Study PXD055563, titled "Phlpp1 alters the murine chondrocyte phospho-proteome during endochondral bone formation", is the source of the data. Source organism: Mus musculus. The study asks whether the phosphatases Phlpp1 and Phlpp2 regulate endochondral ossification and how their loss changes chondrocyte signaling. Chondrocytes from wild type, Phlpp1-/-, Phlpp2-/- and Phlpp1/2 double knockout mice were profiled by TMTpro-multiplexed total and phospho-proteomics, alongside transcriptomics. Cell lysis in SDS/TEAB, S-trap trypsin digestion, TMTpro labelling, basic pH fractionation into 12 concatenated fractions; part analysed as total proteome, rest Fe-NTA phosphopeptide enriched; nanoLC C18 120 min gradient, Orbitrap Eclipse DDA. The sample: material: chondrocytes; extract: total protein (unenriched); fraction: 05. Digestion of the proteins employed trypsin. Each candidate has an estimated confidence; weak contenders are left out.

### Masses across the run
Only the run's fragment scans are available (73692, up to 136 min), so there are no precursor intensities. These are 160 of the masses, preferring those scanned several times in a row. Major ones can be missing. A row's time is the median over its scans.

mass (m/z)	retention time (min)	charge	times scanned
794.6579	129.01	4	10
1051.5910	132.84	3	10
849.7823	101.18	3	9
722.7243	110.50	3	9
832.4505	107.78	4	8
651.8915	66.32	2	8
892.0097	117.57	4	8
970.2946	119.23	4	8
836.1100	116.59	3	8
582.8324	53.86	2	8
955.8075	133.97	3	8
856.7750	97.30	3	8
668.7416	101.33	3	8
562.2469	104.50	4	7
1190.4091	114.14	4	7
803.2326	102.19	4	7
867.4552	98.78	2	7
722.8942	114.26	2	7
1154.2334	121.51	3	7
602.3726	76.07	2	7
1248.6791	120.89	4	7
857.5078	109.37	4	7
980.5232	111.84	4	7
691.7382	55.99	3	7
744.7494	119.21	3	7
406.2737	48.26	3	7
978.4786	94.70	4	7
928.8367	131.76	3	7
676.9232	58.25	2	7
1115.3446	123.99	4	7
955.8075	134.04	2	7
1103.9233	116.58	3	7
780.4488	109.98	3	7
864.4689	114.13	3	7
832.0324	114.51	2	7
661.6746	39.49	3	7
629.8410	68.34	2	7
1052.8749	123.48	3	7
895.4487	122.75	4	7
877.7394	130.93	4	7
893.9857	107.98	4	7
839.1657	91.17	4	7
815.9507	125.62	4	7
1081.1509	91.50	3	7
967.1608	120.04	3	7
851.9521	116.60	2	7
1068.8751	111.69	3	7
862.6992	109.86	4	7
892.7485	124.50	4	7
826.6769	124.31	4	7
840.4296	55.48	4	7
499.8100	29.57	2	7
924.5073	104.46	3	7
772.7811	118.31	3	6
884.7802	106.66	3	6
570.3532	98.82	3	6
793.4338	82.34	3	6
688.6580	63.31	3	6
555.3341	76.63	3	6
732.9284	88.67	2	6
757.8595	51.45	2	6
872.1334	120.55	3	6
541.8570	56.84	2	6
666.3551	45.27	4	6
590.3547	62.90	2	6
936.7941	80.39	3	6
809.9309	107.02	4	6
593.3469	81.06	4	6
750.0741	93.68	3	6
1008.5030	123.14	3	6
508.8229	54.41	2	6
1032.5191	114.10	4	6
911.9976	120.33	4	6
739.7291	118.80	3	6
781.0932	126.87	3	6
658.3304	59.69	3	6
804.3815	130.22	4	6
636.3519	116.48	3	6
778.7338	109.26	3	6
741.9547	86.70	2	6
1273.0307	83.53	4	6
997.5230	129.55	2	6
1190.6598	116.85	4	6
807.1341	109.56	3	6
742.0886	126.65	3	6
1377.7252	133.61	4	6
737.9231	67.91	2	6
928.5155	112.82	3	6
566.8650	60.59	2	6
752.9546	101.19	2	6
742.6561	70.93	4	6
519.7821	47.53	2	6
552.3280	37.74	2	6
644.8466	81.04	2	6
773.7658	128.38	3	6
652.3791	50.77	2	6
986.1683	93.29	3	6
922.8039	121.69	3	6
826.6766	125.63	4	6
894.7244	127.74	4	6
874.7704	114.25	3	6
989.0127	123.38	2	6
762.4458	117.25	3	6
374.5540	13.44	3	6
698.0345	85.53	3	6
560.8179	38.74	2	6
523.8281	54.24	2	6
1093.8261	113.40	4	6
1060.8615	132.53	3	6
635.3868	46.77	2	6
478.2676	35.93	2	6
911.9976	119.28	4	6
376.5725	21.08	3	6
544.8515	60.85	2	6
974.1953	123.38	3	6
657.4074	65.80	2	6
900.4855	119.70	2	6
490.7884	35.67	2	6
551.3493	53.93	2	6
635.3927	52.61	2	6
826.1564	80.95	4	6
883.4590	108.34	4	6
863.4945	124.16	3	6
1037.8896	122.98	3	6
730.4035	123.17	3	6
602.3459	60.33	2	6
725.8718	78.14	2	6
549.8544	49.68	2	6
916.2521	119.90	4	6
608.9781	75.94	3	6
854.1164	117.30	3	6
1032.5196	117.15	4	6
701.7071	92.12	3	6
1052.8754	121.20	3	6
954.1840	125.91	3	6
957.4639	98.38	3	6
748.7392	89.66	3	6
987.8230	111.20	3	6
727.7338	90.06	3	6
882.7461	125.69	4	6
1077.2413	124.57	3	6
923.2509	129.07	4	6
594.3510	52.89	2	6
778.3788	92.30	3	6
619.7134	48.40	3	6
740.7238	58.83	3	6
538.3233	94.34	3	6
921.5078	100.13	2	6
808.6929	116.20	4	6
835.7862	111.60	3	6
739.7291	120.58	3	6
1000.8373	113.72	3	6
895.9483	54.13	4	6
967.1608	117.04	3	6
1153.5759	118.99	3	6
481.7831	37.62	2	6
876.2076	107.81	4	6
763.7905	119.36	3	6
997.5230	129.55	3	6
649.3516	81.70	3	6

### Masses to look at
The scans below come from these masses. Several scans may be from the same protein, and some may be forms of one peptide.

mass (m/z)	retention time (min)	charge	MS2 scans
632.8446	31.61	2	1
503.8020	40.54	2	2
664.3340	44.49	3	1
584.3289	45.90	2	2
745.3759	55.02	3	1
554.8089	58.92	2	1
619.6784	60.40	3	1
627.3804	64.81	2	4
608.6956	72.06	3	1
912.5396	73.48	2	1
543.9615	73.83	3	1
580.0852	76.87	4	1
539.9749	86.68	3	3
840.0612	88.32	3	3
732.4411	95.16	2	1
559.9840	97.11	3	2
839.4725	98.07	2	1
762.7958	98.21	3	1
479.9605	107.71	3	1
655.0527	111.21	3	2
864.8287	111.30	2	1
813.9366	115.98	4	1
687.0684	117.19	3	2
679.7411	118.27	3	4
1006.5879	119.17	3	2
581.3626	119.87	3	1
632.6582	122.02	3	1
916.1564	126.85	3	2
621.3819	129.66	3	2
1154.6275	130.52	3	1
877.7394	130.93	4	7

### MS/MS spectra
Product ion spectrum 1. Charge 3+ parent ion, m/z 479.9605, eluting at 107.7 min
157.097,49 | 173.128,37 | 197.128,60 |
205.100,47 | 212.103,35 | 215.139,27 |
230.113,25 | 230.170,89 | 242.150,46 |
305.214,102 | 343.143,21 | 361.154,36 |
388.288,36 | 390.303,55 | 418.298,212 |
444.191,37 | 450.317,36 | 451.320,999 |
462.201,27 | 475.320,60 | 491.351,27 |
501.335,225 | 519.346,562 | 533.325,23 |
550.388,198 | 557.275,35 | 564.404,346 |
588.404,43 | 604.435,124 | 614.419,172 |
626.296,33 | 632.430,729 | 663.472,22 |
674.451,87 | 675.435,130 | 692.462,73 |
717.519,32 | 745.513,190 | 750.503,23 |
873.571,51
Call: TMQTLLSLVK[TMTpro]
Probability correct: 98%
Protein: Hypoxanthine-guanine phosphoribosyltransferase (Hprt1, P00493)
What each peak is: 451.32: y(1); 550.39: y(2); 663.47: y(3); 750.50: y(4); 361.15: b(3); 462.20: b(4); 343.14: b(3)-H2O; 444.19: b(4)-H2O; 557.28: b(5)-H2O; 205.10: a(2); 305.21: whole tag

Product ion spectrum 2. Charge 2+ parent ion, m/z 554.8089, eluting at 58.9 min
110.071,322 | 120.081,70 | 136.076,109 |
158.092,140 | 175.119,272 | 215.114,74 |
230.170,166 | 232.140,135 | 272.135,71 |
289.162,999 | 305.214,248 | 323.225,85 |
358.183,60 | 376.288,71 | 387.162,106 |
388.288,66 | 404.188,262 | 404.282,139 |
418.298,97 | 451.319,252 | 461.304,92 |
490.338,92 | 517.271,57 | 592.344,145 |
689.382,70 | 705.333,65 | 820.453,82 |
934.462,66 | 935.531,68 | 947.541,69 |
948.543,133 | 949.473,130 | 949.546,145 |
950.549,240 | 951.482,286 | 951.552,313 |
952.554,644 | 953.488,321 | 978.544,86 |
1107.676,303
Call: [TMTpro]-VGMLN[Deamidated]GGR
Probability correct: 99%
Protein: SEC23-interacting protein (Sec23ip, Q6NZC7)
What each peak is: 175.12: y(1); 232.14: y(2); 289.16: y(3); 404.19: y(4); 517.27: y(5); 705.33: y(7); 404.28: b(1); 461.30: b(2); 592.34: b(3); 820.45: b(5); 158.09: y(1)-NH3; 215.11: y(2)-NH3; 272.14: y(3)-NH3; 387.16: y(4)-NH3; 376.29: a(1); 305.21: whole tag

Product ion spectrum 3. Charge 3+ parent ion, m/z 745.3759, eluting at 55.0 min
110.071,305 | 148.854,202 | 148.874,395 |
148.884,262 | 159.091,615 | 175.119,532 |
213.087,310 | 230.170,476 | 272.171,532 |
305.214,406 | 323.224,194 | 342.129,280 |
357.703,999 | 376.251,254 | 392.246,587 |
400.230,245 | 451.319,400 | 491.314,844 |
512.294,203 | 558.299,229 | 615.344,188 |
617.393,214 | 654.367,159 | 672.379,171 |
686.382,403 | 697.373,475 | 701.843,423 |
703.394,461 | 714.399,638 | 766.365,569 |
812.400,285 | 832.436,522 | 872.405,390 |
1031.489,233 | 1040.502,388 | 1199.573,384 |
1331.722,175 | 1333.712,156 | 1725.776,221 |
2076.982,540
Call: [TMTpro]-SVPDEWGTTQDGQTRPR
Probability correct: 90%
Protein: SEC23-interacting protein (Sec23ip, Q6NZC7)
What each peak is: 175.12: y(1); 272.17: y(2); 714.40: y(6); 357.70: y(6)²⁺; 701.84: y(12)²⁺; 766.37: y(13)²⁺; 872.41: y(15)²⁺; 392.25: b(1); 491.31: b(2); 703.39: b(4); 832.44: b(5); 512.29: y(4)-NH3; 697.37: y(6)-NH3; 812.40: y(7)-NH3; 1199.57: y(11)-NH3; 1725.78: y(15)-H2O; 213.09: int(PD); 342.13: int(PDE); 159.09: W immonium; 305.21: whole tag

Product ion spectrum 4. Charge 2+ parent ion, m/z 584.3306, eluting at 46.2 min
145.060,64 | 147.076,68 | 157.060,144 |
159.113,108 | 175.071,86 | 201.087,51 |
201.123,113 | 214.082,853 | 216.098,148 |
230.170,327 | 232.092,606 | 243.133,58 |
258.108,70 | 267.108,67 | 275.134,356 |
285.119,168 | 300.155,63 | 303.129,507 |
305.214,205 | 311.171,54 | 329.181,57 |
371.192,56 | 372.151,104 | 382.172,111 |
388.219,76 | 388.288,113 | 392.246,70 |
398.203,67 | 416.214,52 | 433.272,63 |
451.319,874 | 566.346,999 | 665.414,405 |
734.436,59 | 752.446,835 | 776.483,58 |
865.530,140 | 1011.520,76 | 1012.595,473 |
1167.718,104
Call: SSGALSVDK[TMTpro]
Probability correct: 99%
Protein: Microtubule-associated protein 4 (Map4, P27546)
What each peak is: 451.32: y(1); 566.35: y(2); 665.41: y(3); 752.45: y(4); 865.53: y(5); 433.27: y(5)²⁺; 175.07: b(2); 232.09: b(3); 303.13: b(4); 416.21: b(5); 734.44: y(4)-H2O; 157.06: b(2)-H2O; 214.08: b(3)-H2O; 285.12: b(4)-H2O; 398.20: b(5)-H2O; 147.08: a(2); 275.13: a(4); 388.22: a(5); 145.06: int(SG); 201.12: int(LS); 216.10: int(SGA); 329.18: int(SGAL); 305.21: whole tag

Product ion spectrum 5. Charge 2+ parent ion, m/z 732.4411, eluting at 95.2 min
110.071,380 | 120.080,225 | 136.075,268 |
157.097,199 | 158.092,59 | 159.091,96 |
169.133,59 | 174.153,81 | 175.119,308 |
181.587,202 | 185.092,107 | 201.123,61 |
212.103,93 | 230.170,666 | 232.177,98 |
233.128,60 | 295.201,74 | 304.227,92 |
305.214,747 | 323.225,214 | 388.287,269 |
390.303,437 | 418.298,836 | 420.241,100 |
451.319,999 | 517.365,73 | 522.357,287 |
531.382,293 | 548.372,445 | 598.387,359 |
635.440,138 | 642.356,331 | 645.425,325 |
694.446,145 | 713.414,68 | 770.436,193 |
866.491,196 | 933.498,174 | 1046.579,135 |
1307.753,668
Call: [TMTpro]-ILYGDFK[TMTpro]
Probability correct: 99%
Protein: Myosin-8 (Myh8, P13542) (or a close relative)
What each peak is: 451.32: y(1); 598.39: y(2); 713.41: y(3); 770.44: y(4); 933.50: y(5); 1046.58: y(6); 418.30: b(1); 531.38: b(2); 694.45: b(3); 866.49: b(5); 390.30: a(1); 120.08: F immonium; 136.08: Y immonium; 305.21: whole tag

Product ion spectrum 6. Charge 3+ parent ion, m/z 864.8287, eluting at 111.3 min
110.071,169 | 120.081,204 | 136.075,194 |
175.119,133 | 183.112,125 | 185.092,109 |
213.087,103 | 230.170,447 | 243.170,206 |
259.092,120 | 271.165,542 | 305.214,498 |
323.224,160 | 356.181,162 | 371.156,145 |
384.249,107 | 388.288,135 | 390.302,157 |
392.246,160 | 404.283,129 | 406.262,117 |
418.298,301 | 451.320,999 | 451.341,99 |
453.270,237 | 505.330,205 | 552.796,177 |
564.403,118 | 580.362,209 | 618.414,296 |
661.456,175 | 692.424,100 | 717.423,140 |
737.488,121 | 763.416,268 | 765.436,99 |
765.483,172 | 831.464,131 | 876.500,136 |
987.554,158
Call: [TMTpro]-DITEINNLTAEAIQTPLK[TMTpro]
Probability correct: 90%
Protein: Borealin (Cdca8, Q8BHX3)
What each peak is: 451.32: y(1); 564.40: y(2); 661.46: y(3); 763.42: b(4); 876.50: b(5); 392.25: a(1); 505.33: a(2); 305.21: whole tag

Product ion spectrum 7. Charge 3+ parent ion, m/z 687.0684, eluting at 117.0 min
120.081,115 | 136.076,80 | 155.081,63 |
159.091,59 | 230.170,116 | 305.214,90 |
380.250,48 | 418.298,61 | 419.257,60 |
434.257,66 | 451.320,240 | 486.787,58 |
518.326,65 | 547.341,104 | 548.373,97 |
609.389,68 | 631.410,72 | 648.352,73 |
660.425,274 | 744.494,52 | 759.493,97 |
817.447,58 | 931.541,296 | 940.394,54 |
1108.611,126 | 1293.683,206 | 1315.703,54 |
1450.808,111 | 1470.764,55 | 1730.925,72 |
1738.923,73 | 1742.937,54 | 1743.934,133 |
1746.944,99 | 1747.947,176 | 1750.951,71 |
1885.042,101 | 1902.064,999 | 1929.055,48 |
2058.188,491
Call: [TMTpro]-NVLIVEDIIDTGK[TMTpro] with a sodium ion in place of a proton (+21.982 Da) (unlocalised)
Probability correct: 40%
Protein: Hypoxanthine-guanine phosphoribosyltransferase (Hprt1, P00493), if the peptide is right
What each peak is: 451.32: y(1); 609.39: y(3); 1315.70: y(9); 419.26: b(1); 518.33: b(2); 631.41: b(3); 744.49: b(4); 1450.81: b(10); 305.21: whole tag

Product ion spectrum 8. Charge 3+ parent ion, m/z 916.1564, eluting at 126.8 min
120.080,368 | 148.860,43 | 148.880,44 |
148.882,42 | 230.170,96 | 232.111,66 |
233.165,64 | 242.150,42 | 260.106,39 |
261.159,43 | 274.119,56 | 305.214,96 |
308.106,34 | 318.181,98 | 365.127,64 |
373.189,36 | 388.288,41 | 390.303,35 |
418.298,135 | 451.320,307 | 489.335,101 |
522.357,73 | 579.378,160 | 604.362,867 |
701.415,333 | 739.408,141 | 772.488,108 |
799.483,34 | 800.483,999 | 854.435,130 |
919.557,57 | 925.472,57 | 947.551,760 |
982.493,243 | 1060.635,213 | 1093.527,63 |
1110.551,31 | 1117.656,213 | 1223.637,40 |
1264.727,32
Call: [TMTpro]-LADPVFIGFC[Carbamidomethyl]VLQGADC[Carbamidomethyl]GAK[TMTpro]
Probability correct: 99%
Protein: UDP-N-acetylhexosamine pyrophosphorylase-like protein 1 (Uap1l1, Q3TW96)
What each peak is: 451.32: y(1); 522.36: y(2); 579.38: y(3); 739.41: y(4); 854.44: y(5); 925.47: y(6); 982.49: y(7); 1110.55: y(8); 1223.64: y(9); 418.30: b(1); 489.34: b(2); 604.36: b(3); 701.42: b(4); 800.48: b(5); 947.55: b(6); 1060.64: b(7); 1117.66: b(8); 1264.73: b(9); 1093.53: y(8)-NH3; 390.30: a(1); 772.49: a(5); 919.56: a(6); 232.11: int(C[Carbamidomethyl]V-CO); 233.17: int(FI-CO); 242.15: int(LQ); 260.11: int(C[Carbamidomethyl]V); 261.16: int(FI); 308.11: int(FC[Carbamidomethyl]); 318.18: int(FIG); 365.13: int(GFC[Carbamidomethyl]); 373.19: int(C[Carbamidomethyl]VL); 120.08: F immonium; 305.21: whole tag

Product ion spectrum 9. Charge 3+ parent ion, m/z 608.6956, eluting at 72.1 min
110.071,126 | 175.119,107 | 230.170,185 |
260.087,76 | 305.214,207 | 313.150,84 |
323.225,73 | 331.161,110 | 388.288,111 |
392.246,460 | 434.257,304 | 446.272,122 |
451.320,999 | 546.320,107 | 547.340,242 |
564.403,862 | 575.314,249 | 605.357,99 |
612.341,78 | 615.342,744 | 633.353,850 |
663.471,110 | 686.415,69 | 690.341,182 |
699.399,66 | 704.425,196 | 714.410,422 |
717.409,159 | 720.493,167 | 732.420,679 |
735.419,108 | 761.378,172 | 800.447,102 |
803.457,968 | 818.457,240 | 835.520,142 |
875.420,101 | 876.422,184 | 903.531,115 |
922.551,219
Call: [TMTpro]-SPGSVAVSN[Deamidated]GVIK[TMTpro]
Probability correct: 90%
Protein: SEC23-interacting protein (Sec23ip, Q6NZC7)
What each peak is: 451.32: y(1); 564.40: y(2); 663.47: y(3); 720.49: y(4); 835.52: y(5); 922.55: y(6); 392.25: b(1); 546.32: b(3); 633.35: b(4); 732.42: b(5); 803.46: b(6); 615.34: b(4)-H2O; 714.41: b(5)-H2O; 605.36: a(4); 704.43: a(5); 260.09: int(SN[Deamidated]G); 305.21: whole tag

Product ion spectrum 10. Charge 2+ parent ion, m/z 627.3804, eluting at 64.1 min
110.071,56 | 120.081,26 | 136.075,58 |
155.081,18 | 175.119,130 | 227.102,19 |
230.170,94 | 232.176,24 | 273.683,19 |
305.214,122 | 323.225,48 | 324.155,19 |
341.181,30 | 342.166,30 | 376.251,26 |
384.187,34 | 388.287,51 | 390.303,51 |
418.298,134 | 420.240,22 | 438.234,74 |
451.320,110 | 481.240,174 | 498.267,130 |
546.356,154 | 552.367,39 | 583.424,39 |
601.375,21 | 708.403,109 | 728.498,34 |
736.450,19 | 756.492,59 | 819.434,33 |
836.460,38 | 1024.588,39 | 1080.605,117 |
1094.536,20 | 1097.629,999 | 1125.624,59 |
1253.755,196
Call: [TMTpro]-LQPLPPER
Probability correct: 99%
Protein: UDP-N-acetylhexosamine pyrophosphorylase-like protein 1 (Uap1l1, Q3TW96) (or a close relative)
What each peak is: 175.12: y(1); 498.27: y(4); 708.40: y(6); 836.46: y(7); 418.30: b(1); 546.36: b(2); 756.49: b(4); 384.19: y(3)-NH3; 481.24: y(4)-NH3; 819.43: y(7)-NH3; 390.30: a(1); 728.50: a(4); 1253.76: prec; 324.16: int(PPE); 305.21: whole tag

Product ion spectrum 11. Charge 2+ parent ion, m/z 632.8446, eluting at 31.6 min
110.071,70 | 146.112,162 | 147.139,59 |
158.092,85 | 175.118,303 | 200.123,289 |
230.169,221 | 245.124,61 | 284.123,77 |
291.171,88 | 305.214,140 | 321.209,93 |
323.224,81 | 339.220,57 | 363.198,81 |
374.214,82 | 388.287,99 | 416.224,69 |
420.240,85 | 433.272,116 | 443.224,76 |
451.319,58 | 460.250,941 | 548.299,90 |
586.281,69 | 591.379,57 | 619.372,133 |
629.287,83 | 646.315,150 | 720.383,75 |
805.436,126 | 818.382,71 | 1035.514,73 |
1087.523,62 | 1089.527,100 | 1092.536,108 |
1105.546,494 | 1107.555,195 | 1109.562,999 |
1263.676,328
Call: [TMTpro]-QTGVDPTSR
Probability correct: 99%
Protein: Zinc finger protein 608 (Znf608, Q56A10)
What each peak is: 175.12: y(1); 363.20: y(3); 460.25: y(4); 433.27: b(1); 805.44: b(5); 158.09: y(1)-NH3; 245.12: y(2)-NH3; 443.22: y(4)-NH3; 305.21: whole tag

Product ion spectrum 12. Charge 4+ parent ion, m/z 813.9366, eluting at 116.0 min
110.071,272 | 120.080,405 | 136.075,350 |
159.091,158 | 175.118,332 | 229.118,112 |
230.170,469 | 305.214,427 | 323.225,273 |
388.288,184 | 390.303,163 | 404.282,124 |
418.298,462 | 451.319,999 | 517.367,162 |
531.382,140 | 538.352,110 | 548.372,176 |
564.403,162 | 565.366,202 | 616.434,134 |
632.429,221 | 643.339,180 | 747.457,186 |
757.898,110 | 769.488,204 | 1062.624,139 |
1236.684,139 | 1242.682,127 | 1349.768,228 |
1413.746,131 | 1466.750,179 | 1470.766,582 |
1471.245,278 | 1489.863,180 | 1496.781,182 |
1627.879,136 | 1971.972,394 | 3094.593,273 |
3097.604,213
Call: none found

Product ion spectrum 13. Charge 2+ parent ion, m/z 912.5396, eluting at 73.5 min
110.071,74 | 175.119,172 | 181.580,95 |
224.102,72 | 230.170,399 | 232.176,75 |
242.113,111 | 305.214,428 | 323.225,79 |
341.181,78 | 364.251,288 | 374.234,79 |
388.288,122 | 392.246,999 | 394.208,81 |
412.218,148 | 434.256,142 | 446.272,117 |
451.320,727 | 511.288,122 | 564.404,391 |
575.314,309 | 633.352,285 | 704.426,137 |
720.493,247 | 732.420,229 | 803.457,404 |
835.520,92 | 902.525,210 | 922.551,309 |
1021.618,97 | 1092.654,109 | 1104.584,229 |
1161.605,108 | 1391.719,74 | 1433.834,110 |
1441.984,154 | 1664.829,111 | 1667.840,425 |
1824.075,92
The same neutral mass as scan 9, at another charge. The peaks in common include that scan's b(4), b(5), b(6), y(1), y(2), y(4), y(5) and y(6).
Call: [TMTpro]-SPGSVAVSN[Deamidated]GVIK[TMTpro]
Probability correct: 99%
Protein: SEC23-interacting protein (Sec23ip, Q6NZC7)
What each peak is: 451.32: y(1); 564.40: y(2); 720.49: y(4); 835.52: y(5); 922.55: y(6); 1021.62: y(7); 1092.65: y(8); 392.25: b(1); 633.35: b(4); 732.42: b(5); 803.46: b(6); 902.53: b(7); 1104.58: b(9); 1161.61: b(10); 364.25: a(1); 704.43: a(5); 1824.08: prec; 224.10: int(PGS-H2O); 242.11: int(PGS); 341.18: int(PGSV); 412.22: int(PGSVA); 511.29: int(PGSVAV); 305.21: whole tag

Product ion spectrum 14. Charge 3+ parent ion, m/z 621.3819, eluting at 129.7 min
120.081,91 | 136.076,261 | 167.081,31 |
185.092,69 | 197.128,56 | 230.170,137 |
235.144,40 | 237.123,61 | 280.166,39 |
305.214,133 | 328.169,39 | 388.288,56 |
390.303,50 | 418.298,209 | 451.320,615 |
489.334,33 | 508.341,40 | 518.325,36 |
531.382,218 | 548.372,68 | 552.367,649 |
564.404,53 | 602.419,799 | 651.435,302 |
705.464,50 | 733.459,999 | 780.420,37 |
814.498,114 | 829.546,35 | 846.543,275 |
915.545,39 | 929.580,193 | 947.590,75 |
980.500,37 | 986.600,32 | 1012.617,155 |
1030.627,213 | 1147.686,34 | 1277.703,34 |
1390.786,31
Call: [TMTpro]-LLAMLTTYVTK[TMTpro]
Probability correct: 99%
Protein: Protein C19orf12 homolog (Q8WUR0)
What each peak is: 451.32: y(1); 552.37: y(2); 651.44: y(3); 814.50: y(4); 915.55: y(5); 418.30: b(1); 531.38: b(2); 602.42: b(3); 733.46: b(4); 846.54: b(5); 947.59: b(6); 929.58: b(6)-H2O; 1030.63: b(7)-H2O; 390.30: a(1); 705.46: a(4); 136.08: Y immonium; 305.21: whole tag

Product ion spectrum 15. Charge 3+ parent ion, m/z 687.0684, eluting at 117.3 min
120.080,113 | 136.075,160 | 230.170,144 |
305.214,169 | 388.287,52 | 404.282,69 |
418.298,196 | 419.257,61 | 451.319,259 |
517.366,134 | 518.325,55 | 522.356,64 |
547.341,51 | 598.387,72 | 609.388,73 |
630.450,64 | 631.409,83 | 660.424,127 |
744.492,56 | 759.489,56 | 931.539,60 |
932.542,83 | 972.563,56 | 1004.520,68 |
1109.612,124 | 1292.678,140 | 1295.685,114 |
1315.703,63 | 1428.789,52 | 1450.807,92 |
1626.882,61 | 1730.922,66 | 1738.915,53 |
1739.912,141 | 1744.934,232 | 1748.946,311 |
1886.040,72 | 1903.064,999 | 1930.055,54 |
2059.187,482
Call: [TMTpro]-NVLIVEDIIDTGK[TMTpro] and a sodium ion in place of a proton (+21.982 Da), position not fixed by the fragments
Probability correct: 90%
Protein: Hypoxanthine-guanine phosphoribosyltransferase (Hprt1, P00493)
What each peak is: 451.32: y(1); 609.39: y(3); 1315.70: y(9); 1428.79: y(10); 419.26: b(1); 518.33: b(2); 631.41: b(3); 744.49: b(4); 1109.61: b(7); 1450.81: b(10); 2059.19: prec; 305.21: whole tag

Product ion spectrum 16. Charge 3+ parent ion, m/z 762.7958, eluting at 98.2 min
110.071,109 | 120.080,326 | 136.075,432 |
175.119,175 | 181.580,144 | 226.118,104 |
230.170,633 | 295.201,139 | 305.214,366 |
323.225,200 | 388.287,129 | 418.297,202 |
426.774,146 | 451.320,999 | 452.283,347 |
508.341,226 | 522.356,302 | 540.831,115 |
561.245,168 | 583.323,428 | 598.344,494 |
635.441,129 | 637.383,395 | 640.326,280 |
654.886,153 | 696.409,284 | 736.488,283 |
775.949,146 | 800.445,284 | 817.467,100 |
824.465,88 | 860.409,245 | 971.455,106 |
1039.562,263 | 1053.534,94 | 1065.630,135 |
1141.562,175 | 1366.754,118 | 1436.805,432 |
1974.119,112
Call: [TMTpro]-K[TMTpro]DIDDLELTLAK[TMTpro]
Probability correct: 99%
Protein: Myosin-8 (Myh8, P13542) (or a close relative)
What each peak is: 451.32: y(1); 522.36: y(2); 635.44: y(3); 736.49: y(4); 426.77: b(2)²⁺; 540.83: b(4)²⁺; 598.34: b(5)²⁺; 654.89: b(6)²⁺; 775.95: b(8)²⁺; 817.47: b(9)-H2O²⁺; 305.21: whole tag

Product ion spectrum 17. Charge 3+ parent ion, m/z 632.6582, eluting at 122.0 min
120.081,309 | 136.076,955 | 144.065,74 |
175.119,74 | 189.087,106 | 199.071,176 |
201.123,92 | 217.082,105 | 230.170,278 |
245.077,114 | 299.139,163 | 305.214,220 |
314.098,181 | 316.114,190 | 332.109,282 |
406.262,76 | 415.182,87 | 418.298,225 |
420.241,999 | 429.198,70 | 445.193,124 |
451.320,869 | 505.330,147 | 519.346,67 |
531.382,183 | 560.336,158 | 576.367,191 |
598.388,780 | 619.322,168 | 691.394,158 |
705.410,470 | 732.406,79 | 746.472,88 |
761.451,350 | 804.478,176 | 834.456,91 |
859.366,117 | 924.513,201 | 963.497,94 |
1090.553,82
Call: DTDIVDEAIYYFK[TMTpro]
Probability correct: 99%
Protein: Actin-related protein 2/3 complex subunit 3 (Arpc3, Q9JM76)
What each peak is: 451.32: y(1); 598.39: y(2); 761.45: y(3); 924.51: y(4); 217.08: b(2); 332.11: b(3); 445.19: b(4); 859.37: b(8); 199.07: b(2)-H2O; 314.10: b(3)-H2O; 189.09: a(2); 245.08: int(DE); 316.11: int(DEA); 415.18: int(VDEA); 429.20: int(DEAI); 120.08: F immonium; 136.08: Y immonium; 305.21: whole tag

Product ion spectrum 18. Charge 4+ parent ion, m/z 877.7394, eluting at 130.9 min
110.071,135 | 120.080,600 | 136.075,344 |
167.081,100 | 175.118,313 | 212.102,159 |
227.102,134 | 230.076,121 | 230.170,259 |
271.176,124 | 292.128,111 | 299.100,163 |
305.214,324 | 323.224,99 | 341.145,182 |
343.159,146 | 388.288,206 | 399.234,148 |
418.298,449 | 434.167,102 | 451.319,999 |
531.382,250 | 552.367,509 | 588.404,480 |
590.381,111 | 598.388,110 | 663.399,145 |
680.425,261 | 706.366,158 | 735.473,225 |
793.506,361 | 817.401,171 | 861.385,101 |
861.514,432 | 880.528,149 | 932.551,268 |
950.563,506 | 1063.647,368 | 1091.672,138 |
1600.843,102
Call: [TMTpro]-LLGFGSALLDNVDPNPENFVGAGIIQTK[TMTpro]
Probability correct: 90%
Protein: AP-2 complex subunit alpha-1 (Ap2a1, P17426)
What each peak is: 451.32: y(1); 552.37: y(2); 680.43: y(3); 793.51: y(4); 1091.67: y(8); 418.30: b(1); 531.38: b(2); 588.40: b(3); 735.47: b(4); 950.56: b(7); 1063.65: b(8); 663.40: y(3)-NH3; 861.51: b(6)-H2O; 932.55: b(7)-H2O; 212.10: int(PN); 227.10: int(PE); 230.08: int(DN); 292.13: int(FGS); 341.15: int(NPE); 343.16: int(LDN); 120.08: F immonium; 305.21: whole tag

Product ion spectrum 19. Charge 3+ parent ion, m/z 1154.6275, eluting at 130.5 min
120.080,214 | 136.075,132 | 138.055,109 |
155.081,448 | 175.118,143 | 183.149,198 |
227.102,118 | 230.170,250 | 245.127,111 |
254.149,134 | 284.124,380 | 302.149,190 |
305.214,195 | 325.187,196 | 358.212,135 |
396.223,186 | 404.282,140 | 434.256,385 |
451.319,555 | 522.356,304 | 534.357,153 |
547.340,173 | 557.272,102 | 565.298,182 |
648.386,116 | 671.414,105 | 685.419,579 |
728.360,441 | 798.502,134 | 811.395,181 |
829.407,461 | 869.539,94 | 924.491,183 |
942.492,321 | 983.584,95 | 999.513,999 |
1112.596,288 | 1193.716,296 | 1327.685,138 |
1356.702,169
Call: [TMTpro]-EMYTLGITNFPIPGEPGFPLNAIYAK[TMTpro]
Probability correct: 99%
Protein: Actin-related protein 2/3 complex subunit 3 (Arpc3, Q9JM76)
What each peak is: 451.32: y(1); 522.36: y(2); 685.42: y(3); 798.50: y(4); 869.54: y(5); 983.58: y(6); 1193.72: y(8); 434.26: b(1); 565.30: b(2); 728.36: b(3); 829.41: b(4); 942.49: b(5); 999.51: b(6); 1112.60: b(7); 1327.69: b(9); 811.40: b(4)-H2O; 155.08: int(PG); 227.10: int(EP); 245.13: int(FP); 284.12: int(PGE); 302.15: int(PGF); 325.19: int(PLN); 358.21: int(FPI); 396.22: int(PLNA); 120.08: F immonium; 136.08: Y immonium; 305.21: whole tag

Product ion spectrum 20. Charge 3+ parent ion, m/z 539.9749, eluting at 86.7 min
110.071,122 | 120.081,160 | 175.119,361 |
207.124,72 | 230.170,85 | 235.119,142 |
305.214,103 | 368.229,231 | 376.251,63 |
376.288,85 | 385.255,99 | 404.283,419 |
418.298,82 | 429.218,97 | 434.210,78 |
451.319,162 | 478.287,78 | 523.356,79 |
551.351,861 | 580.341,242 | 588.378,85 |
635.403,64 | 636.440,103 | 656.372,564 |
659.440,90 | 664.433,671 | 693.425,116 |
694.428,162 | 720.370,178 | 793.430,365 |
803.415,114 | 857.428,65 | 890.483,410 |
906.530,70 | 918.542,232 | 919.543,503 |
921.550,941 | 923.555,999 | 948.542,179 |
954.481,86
Call: [TMTpro]-VFIPHGLIM[Oxidation]DR
Probability correct: 99%
Protein: Hypoxanthine-guanine phosphoribosyltransferase (Hprt1, P00493)
What each peak is: 175.12: y(1); 720.37: y(6); 857.43: y(7); 429.22: y(7)²⁺; 954.48: y(8); 404.28: b(1); 551.35: b(2); 664.43: b(3); 478.29: b(6)²⁺; 656.37: y(6)-CH4SO; 793.43: y(7)-CH4SO; 890.48: y(8)-CH4SO; 376.29: a(1); 523.36: a(2); 636.44: a(3); 110.07: H immonium; 120.08: F immonium; 305.21: whole tag

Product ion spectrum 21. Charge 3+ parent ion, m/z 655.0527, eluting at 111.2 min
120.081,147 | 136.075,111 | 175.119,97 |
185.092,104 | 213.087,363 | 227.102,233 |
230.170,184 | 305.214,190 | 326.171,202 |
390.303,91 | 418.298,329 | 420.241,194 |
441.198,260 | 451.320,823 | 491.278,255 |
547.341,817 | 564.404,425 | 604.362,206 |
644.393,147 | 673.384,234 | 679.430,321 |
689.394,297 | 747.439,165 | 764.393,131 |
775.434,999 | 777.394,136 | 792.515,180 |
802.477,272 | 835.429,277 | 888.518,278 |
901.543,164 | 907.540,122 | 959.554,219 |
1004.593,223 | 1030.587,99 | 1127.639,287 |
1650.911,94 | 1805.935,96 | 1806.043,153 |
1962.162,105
Call: [TMTpro]-LEPMIAPDLDLK[TMTpro]
Probability correct: 99%
Protein: SEC23-interacting protein (Sec23ip, Q6NZC7)
What each peak is: 451.32: y(1); 564.40: y(2); 679.43: y(3); 792.52: y(4); 907.54: y(5); 1004.59: y(6); 418.30: b(1); 547.34: b(2); 644.39: b(3); 775.43: b(4); 888.52: b(5); 959.55: b(6); 390.30: a(1); 747.44: a(4); 185.09: int(PD-CO); 213.09: int(PD); 227.10: int(EP); 326.17: int(PDL); 441.20: int(PDLD); 305.21: whole tag

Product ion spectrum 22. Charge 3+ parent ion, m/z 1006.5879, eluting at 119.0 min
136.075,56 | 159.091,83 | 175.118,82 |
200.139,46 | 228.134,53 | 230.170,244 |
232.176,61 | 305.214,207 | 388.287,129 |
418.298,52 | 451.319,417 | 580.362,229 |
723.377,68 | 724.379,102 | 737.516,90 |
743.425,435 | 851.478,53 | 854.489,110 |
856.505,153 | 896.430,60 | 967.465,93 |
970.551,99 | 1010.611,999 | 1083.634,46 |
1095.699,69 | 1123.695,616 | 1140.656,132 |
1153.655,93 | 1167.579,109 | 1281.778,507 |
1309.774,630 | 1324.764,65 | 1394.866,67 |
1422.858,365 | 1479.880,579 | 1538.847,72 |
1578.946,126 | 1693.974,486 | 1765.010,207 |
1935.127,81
Call: [TMTpro]-K[TMTpro]GTDLWLGVDALGLNIYEK[TMTpro]
Probability correct: 99%
Protein: Ezrin (Ezr, P26040)
What each peak is: 451.32: y(1); 580.36: y(2); 743.43: y(3); 856.51: y(4); 970.55: y(5); 1083.63: y(6); 1140.66: y(7); 737.52: b(1); 1010.61: b(4); 1123.70: b(5); 1309.77: b(6); 1422.86: b(7); 1479.88: b(8); 1578.95: b(9); 1693.97: b(10); 1765.01: b(11); 1935.13: b(13); 1095.70: a(5); 1281.78: a(6); 1394.87: a(7); 200.14: int(LN-CO); 228.13: int(LN); 136.08: Y immonium; 159.09: W immonium; 305.21: whole tag

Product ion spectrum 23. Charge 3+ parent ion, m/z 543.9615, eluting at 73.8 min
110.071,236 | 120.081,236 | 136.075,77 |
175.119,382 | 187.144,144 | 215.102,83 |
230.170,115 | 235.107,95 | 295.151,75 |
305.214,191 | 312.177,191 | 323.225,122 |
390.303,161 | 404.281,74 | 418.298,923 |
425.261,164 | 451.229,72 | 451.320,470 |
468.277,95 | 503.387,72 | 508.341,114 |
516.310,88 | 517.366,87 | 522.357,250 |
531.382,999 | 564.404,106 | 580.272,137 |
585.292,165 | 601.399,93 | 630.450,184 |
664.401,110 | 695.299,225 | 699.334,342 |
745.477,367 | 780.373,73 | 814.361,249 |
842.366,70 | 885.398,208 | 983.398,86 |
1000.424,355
Call: [TMTpro]-LLVDADNC[Carbamidomethyl]LHR
Probability correct: 99%
Protein: Constitutive coactivator of PPAR-gamma-like protein 1 (FAM120A, Q6A0A9)
What each peak is: 175.12: y(1); 312.18: y(2); 425.26: y(3); 585.29: y(4); 699.33: y(5); 814.36: y(6); 885.40: y(7); 1000.42: y(8); 418.30: b(1); 531.38: b(2); 630.45: b(3); 745.48: b(4); 295.15: y(2)-NH3; 983.40: y(8)-NH3; 390.30: a(1); 503.39: a(2); 215.10: int(VD); 110.07: H immonium; 305.21: whole tag

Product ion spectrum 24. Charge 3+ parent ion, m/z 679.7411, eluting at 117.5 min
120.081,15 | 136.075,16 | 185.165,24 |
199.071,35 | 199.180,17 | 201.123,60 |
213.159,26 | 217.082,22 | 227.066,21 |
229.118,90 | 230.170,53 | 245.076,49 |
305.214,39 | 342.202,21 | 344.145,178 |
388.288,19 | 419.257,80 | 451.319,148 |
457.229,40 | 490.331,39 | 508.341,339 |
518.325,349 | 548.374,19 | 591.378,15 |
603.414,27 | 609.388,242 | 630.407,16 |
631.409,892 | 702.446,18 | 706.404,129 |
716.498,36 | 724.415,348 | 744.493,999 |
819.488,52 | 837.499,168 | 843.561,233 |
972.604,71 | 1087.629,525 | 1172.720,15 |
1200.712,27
Compared with scan 15, this peptide measures about 21.98 Da lighter. The peaks in common include scan 15's b(1), b(2), b(3), b(4), y(1) and y(3). Shifted by that mass: that scan's b(7) to 1087.63.
Call: [TMTpro]-NVLIVEDIIDTGK[TMTpro]
Probability correct: 99%
Protein: Hypoxanthine-guanine phosphoribosyltransferase (Hprt1, P00493)
What each peak is: 451.32: y(1); 508.34: y(2); 609.39: y(3); 724.42: y(4); 837.50: y(5); 419.26: b(1); 518.33: b(2); 631.41: b(3); 744.49: b(4); 843.56: b(5); 972.60: b(6); 1087.63: b(7); 1200.71: b(8); 591.38: y(3)-H2O; 706.40: y(4)-H2O; 819.49: y(5)-H2O; 490.33: a(2); 603.41: a(3); 716.50: a(4); 1172.72: a(8); 185.17: int(VL-CO); 199.07: int(DT-H2O); 201.12: int(VE-CO); 213.16: int(VL); 217.08: int(DT); 227.07: int(ED-H2O); 229.12: int(VE); 245.08: int(ED); 342.20: int(IVE); 344.15: int(VED); 457.23: int(IVED); 305.21: whole tag

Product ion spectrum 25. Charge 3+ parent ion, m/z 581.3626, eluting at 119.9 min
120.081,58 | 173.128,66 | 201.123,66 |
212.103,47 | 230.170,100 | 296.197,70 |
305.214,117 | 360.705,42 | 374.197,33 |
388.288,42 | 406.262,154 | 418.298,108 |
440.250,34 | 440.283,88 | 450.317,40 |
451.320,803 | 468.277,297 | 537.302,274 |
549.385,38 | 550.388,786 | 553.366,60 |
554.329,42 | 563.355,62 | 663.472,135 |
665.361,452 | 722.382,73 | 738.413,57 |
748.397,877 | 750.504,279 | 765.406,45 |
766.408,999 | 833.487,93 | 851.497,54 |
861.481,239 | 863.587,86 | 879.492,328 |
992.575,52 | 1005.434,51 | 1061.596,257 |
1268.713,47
Compared with scan 1, the neutral mass is about 304.21 Da heavier. Recurring here: scan 1's y(1), y(2), y(3) and y(4). Moved by the same mass: scan 1's b(3) to 665.36, b(4) to 766.41.
Call: [TMTpro]-TMQTLLSLVK[TMTpro]
Probability correct: 99%
Protein: Hypoxanthine-guanine phosphoribosyltransferase (Hprt1, P00493)
What each peak is: 451.32: y(1); 550.39: y(2); 663.47: y(3); 750.50: y(4); 863.59: y(5); 406.26: b(1); 537.30: b(2); 665.36: b(3); 766.41: b(4); 879.49: b(5); 992.58: b(6); 748.40: b(4)-H2O; 861.48: b(5)-H2O; 1061.60: b(7)-H2O; 738.41: a(4); 851.50: a(5); 173.13: int(LS-CO); 201.12: int(LS); 305.21: whole tag

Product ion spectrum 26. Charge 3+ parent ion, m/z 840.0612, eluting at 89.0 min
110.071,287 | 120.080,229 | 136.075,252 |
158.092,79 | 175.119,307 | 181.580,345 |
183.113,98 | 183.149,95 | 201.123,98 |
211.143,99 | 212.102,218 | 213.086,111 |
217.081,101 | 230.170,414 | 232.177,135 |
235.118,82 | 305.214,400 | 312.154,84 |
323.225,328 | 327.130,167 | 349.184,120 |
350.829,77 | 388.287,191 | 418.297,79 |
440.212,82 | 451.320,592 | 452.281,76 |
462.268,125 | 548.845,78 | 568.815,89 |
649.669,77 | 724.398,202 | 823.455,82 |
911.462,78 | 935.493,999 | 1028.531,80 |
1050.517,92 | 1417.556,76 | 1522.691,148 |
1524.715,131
Call: no reliable match

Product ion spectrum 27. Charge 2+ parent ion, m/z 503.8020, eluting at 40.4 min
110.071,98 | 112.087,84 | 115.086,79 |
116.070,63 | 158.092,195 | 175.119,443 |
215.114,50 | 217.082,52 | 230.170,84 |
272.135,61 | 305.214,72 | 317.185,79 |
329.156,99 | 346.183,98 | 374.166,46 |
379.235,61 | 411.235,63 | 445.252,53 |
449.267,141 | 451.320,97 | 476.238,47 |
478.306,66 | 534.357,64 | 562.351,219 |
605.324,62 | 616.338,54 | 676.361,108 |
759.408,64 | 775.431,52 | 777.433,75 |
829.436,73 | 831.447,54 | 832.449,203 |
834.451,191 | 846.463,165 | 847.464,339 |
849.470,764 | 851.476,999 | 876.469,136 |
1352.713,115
Call: [TMTpro]-GSLVGGGR
Probability correct: 99%
Protein: Constitutive coactivator of PPAR-gamma-like protein 1 (FAM120A, Q6A0A9)
What each peak is: 175.12: y(1); 346.18: y(4); 445.25: y(5); 449.27: b(2); 562.35: b(3); 158.09: y(1)-NH3; 215.11: y(2)-NH3; 272.14: y(3)-NH3; 329.16: y(4)-NH3; 534.36: a(3); 112.09: R-NH3 immonium; 305.21: whole tag

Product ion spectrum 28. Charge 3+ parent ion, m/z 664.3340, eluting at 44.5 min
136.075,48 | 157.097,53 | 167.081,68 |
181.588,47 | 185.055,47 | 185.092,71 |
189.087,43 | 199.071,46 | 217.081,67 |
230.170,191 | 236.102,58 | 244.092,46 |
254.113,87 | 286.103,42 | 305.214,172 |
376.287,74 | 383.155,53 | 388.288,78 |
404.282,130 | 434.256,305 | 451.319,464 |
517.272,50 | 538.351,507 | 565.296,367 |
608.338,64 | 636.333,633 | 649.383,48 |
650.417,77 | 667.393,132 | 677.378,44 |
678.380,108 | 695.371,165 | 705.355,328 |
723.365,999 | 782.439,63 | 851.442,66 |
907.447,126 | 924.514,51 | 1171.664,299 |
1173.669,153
Call: [TMTpro]-EMASPSSESNESK[TMTpro]
Probability correct: 99%
Protein: SEC23-interacting protein (Sec23ip, Q6NZC7)
What each peak is: 451.32: y(1); 538.35: y(2); 667.39: y(3); 434.26: b(1); 565.30: b(2); 636.33: b(3); 723.37: b(4); 907.45: b(6); 649.38: y(3)-H2O; 851.44: y(5)-NH3; 705.36: b(4)-H2O; 608.34: a(3); 695.37: a(4); 157.10: int(SP-CO); 167.08: int(SP-H2O); 185.09: int(SP); 189.09: int(SE-CO); 199.07: int(SE-H2O); 217.08: int(SE); 244.09: int(NE); 305.21: whole tag

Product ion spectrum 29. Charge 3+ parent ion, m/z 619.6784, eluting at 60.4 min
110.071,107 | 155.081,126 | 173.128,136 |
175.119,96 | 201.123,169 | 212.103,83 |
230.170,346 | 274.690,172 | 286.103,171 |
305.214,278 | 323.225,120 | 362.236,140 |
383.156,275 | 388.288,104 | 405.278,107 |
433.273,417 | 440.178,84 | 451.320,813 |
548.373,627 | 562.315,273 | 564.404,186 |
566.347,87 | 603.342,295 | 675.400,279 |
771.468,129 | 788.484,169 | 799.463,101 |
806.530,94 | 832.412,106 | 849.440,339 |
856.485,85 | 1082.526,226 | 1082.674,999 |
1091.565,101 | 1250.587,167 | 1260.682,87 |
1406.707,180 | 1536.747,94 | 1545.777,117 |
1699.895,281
Call: [TMTpro]-DRGTDLESLDK[TMTpro]
Probability correct: 99%
Protein: ATP-dependent zinc metalloprotease YME1L1 (Yme1l1, O88967)
What each peak is: 451.32: y(1); 566.35: y(2); 562.32: y(7)²⁺; 849.44: b(5); 1091.57: b(7); 1406.71: b(10); 832.41: b(5)-NH3; 305.21: whole tag

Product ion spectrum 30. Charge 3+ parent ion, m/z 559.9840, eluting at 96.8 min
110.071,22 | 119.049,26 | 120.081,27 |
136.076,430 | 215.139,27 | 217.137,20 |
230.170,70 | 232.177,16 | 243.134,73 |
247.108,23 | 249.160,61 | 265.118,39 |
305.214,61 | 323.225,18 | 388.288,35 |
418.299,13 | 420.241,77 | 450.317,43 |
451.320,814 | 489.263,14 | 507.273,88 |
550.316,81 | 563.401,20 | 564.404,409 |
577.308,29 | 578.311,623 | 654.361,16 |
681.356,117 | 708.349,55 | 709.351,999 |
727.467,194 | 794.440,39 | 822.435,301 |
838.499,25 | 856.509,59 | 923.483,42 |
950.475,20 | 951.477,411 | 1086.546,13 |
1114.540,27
Call: [TMTpro]-DSAMLEYLK[TMTpro]
Probability correct: 99%
Protein: Ezrin (Ezr, P26040)
What each peak is: 451.32: y(1); 564.40: y(2); 727.47: y(3); 856.51: y(4); 420.24: b(1); 507.27: b(2); 578.31: b(3); 709.35: b(4); 822.44: b(5); 951.48: b(6); 1114.54: b(7); 838.50: y(4)-H2O; 489.26: b(2)-H2O; 550.32: a(3); 681.36: a(4); 794.44: a(5); 923.48: a(6); 1086.55: a(7); 215.14: int(LE-CO); 243.13: int(LE); 136.08: Y immonium; 305.21: whole tag

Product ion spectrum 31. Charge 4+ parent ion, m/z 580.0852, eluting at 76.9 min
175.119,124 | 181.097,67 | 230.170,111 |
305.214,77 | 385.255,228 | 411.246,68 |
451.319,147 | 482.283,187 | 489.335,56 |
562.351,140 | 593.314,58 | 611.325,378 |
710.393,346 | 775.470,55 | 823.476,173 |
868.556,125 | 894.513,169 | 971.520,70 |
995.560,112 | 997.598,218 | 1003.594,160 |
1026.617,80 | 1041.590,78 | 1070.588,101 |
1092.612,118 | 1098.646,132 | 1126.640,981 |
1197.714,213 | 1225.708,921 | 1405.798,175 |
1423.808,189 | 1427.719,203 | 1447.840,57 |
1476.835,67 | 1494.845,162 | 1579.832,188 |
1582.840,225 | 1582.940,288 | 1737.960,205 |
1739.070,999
Call: [TMTpro]-MK[TMTpro]EEVPTALVEAHVR
Probability correct: 99%
Protein: SWI/SNF complex subunit SMARCC2 (Smarcc2, Q6PDG5)
What each peak is: 175.12: y(1); 411.25: y(3); 482.28: y(4); 611.33: y(5); 710.39: y(6); 823.48: y(7); 894.51: y(8); 995.56: y(9); 1092.61: y(10); 868.56: b(2); 997.60: b(3); 1126.64: b(4); 1225.71: b(5); 1423.81: b(7); 1494.85: b(8); 593.31: y(5)-H2O; 1405.80: b(7)-H2O; 1476.84: b(8)-H2O; 1098.65: a(4); 1197.71: a(5); 562.35: int(K[TMTpro]E); 305.21: whole tag

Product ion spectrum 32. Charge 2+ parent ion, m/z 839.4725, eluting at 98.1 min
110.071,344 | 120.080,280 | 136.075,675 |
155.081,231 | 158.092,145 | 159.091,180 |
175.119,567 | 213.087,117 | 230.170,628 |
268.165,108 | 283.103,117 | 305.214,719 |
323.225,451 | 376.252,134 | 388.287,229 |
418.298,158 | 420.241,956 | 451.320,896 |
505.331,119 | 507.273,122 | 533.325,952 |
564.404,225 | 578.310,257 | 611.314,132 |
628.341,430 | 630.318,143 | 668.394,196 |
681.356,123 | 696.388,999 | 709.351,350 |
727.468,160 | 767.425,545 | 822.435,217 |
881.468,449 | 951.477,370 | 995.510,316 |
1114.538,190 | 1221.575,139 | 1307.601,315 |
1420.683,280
The same neutral mass as scan 30, in a different charge state. Recurring here: scan 30's b(3), b(4), b(5), b(6), b(7), y(1), y(2) and y(3).
Call: [TMTpro]-DSAMLEYLK[TMTpro]
Probability correct: 99%
Protein: Ezrin (Ezr, P26040)
What each peak is: 451.32: y(1); 564.40: y(2); 727.47: y(3); 420.24: b(1); 507.27: b(2); 578.31: b(3); 709.35: b(4); 822.44: b(5); 951.48: b(6); 1114.54: b(7); 681.36: a(4); 136.08: Y immonium; 305.21: whole tag

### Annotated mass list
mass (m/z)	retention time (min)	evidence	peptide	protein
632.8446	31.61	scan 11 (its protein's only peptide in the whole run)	[TMTpro]-QTGVDPTSR	Znf608 (rests on one peptide)
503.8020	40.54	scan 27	[TMTpro]-GSLVGGGR	FAM120A
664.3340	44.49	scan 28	[TMTpro]-EMASPSSESNESK[TMTpro]	Sec23ip
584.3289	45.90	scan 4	SSGALSVDK[TMTpro]	Map4
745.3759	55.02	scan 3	[TMTpro]-SVPDEWGTTQDGQTRPR	Sec23ip
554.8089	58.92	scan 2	[TMTpro]-VGMLN[Deamidated]GGR	Sec23ip
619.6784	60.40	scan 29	[TMTpro]-DRGTDLESLDK[TMTpro]	Yme1l1
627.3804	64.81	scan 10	[TMTpro]-LQPLPPER	Uap1l1 (or a close relative)
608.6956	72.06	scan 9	[TMTpro]-SPGSVAVSN[Deamidated]GVIK[TMTpro]	Sec23ip
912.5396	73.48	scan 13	[TMTpro]-SPGSVAVSN[Deamidated]GVIK[TMTpro]	Sec23ip
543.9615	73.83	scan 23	[TMTpro]-LLVDADNC[Carbamidomethyl]LHR	FAM120A
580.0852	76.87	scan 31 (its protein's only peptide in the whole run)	[TMTpro]-MK[TMTpro]EEVPTALVEAHVR	Smarcc2 (rests on one peptide)
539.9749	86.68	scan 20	[TMTpro]-VFIPHGLIM[Oxidation]DR	Hprt1
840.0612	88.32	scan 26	unassigned	-
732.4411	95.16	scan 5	[TMTpro]-ILYGDFK[TMTpro]	Myh8 (or a close relative)
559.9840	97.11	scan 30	[TMTpro]-DSAMLEYLK[TMTpro]	Ezr
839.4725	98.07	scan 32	[TMTpro]-DSAMLEYLK[TMTpro]	Ezr
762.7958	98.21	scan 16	[TMTpro]-K[TMTpro]DIDDLELTLAK[TMTpro]	Myh8 (or a close relative)
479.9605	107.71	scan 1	TMQTLLSLVK[TMTpro]	Hprt1
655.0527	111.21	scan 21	[TMTpro]-LEPMIAPDLDLK[TMTpro]	Sec23ip
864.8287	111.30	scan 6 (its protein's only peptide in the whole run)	[TMTpro]-DITEINNLTAEAIQTPLK[TMTpro]	Cdca8 (rests on one peptide)
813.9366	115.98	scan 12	unassigned	-
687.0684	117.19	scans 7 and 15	[TMTpro]-NVLIVEDIIDTGK[TMTpro] with a sodium ion in place of a proton (+21.982 Da) (unlocalised)	Hprt1
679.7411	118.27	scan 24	[TMTpro]-NVLIVEDIIDTGK[TMTpro]	Hprt1
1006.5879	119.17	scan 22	[TMTpro]-K[TMTpro]GTDLWLGVDALGLNIYEK[TMTpro]	Ezr
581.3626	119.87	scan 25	[TMTpro]-TMQTLLSLVK[TMTpro]	Hprt1
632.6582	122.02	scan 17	DTDIVDEAIYYFK[TMTpro]	Arpc3
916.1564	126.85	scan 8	[TMTpro]-LADPVFIGFC[Carbamidomethyl]VLQGADC[Carbamidomethyl]GAK[TMTpro]	Uap1l1
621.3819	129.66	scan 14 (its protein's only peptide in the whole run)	[TMTpro]-LLAMLTTYVTK[TMTpro]	Protein C19orf12 homolog (Q8WUR0) (rests on one peptide)
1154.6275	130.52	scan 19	[TMTpro]-EMYTLGITNFPIPGEPGFPLNAIYAK[TMTpro]	Arpc3
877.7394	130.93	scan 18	[TMTpro]-LLGFGSALLDNVDPNPENFVGAGIIQTK[TMTpro]	Ap2a1

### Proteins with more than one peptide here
- Scans 1, 15, 20, 24 and 25: 3 peptides of Hypoxanthine-guanine phosphoribosyltransferase (Hprt1, P00493). These scans cover residues 35-45 and 129-151 of its 218 residues. Scan 7 may belong here too.
- Scans 2, 3, 9, 13, 21 and 28: 5 peptides of SEC23-interacting protein (Sec23ip, Q6NZC7). These scans cover residues 402-418, 600-612, 732-744, 829-840 and 937-944 of its 998 residues.
- Scans 5 and 16: 2 peptides of Myosin-8 (Myh8, P13542). These scans cover residues 716-722 and 955-966 of its 1937 residues. Each could also come from a close relative.
- Scans 8 and 10: 2 peptides of UDP-N-acetylhexosamine pyrophosphorylase-like protein 1 (Uap1l1, Q3TW96). These scans cover residues 71-78 and 262-281 of its 507 residues. 1 of the peptides could also come from a close relative.
- Scans 17 and 19: 2 peptides of Actin-related protein 2/3 complex subunit 3 (Arpc3, Q9JM76). These scans cover residues 38-50 and 94-119 of its 178 residues.
- Scans 22, 30 and 32: 2 peptides of Ezrin (Ezr, P26040). These scans cover residues 185-193 and 212-230 of its 586 residues.
- Scans 23 and 27: 2 peptides of Constitutive coactivator of PPAR-gamma-like protein 1 (FAM120A, Q6A0A9). These scans cover residues 29-36 and 46-56 of its 1112 residues.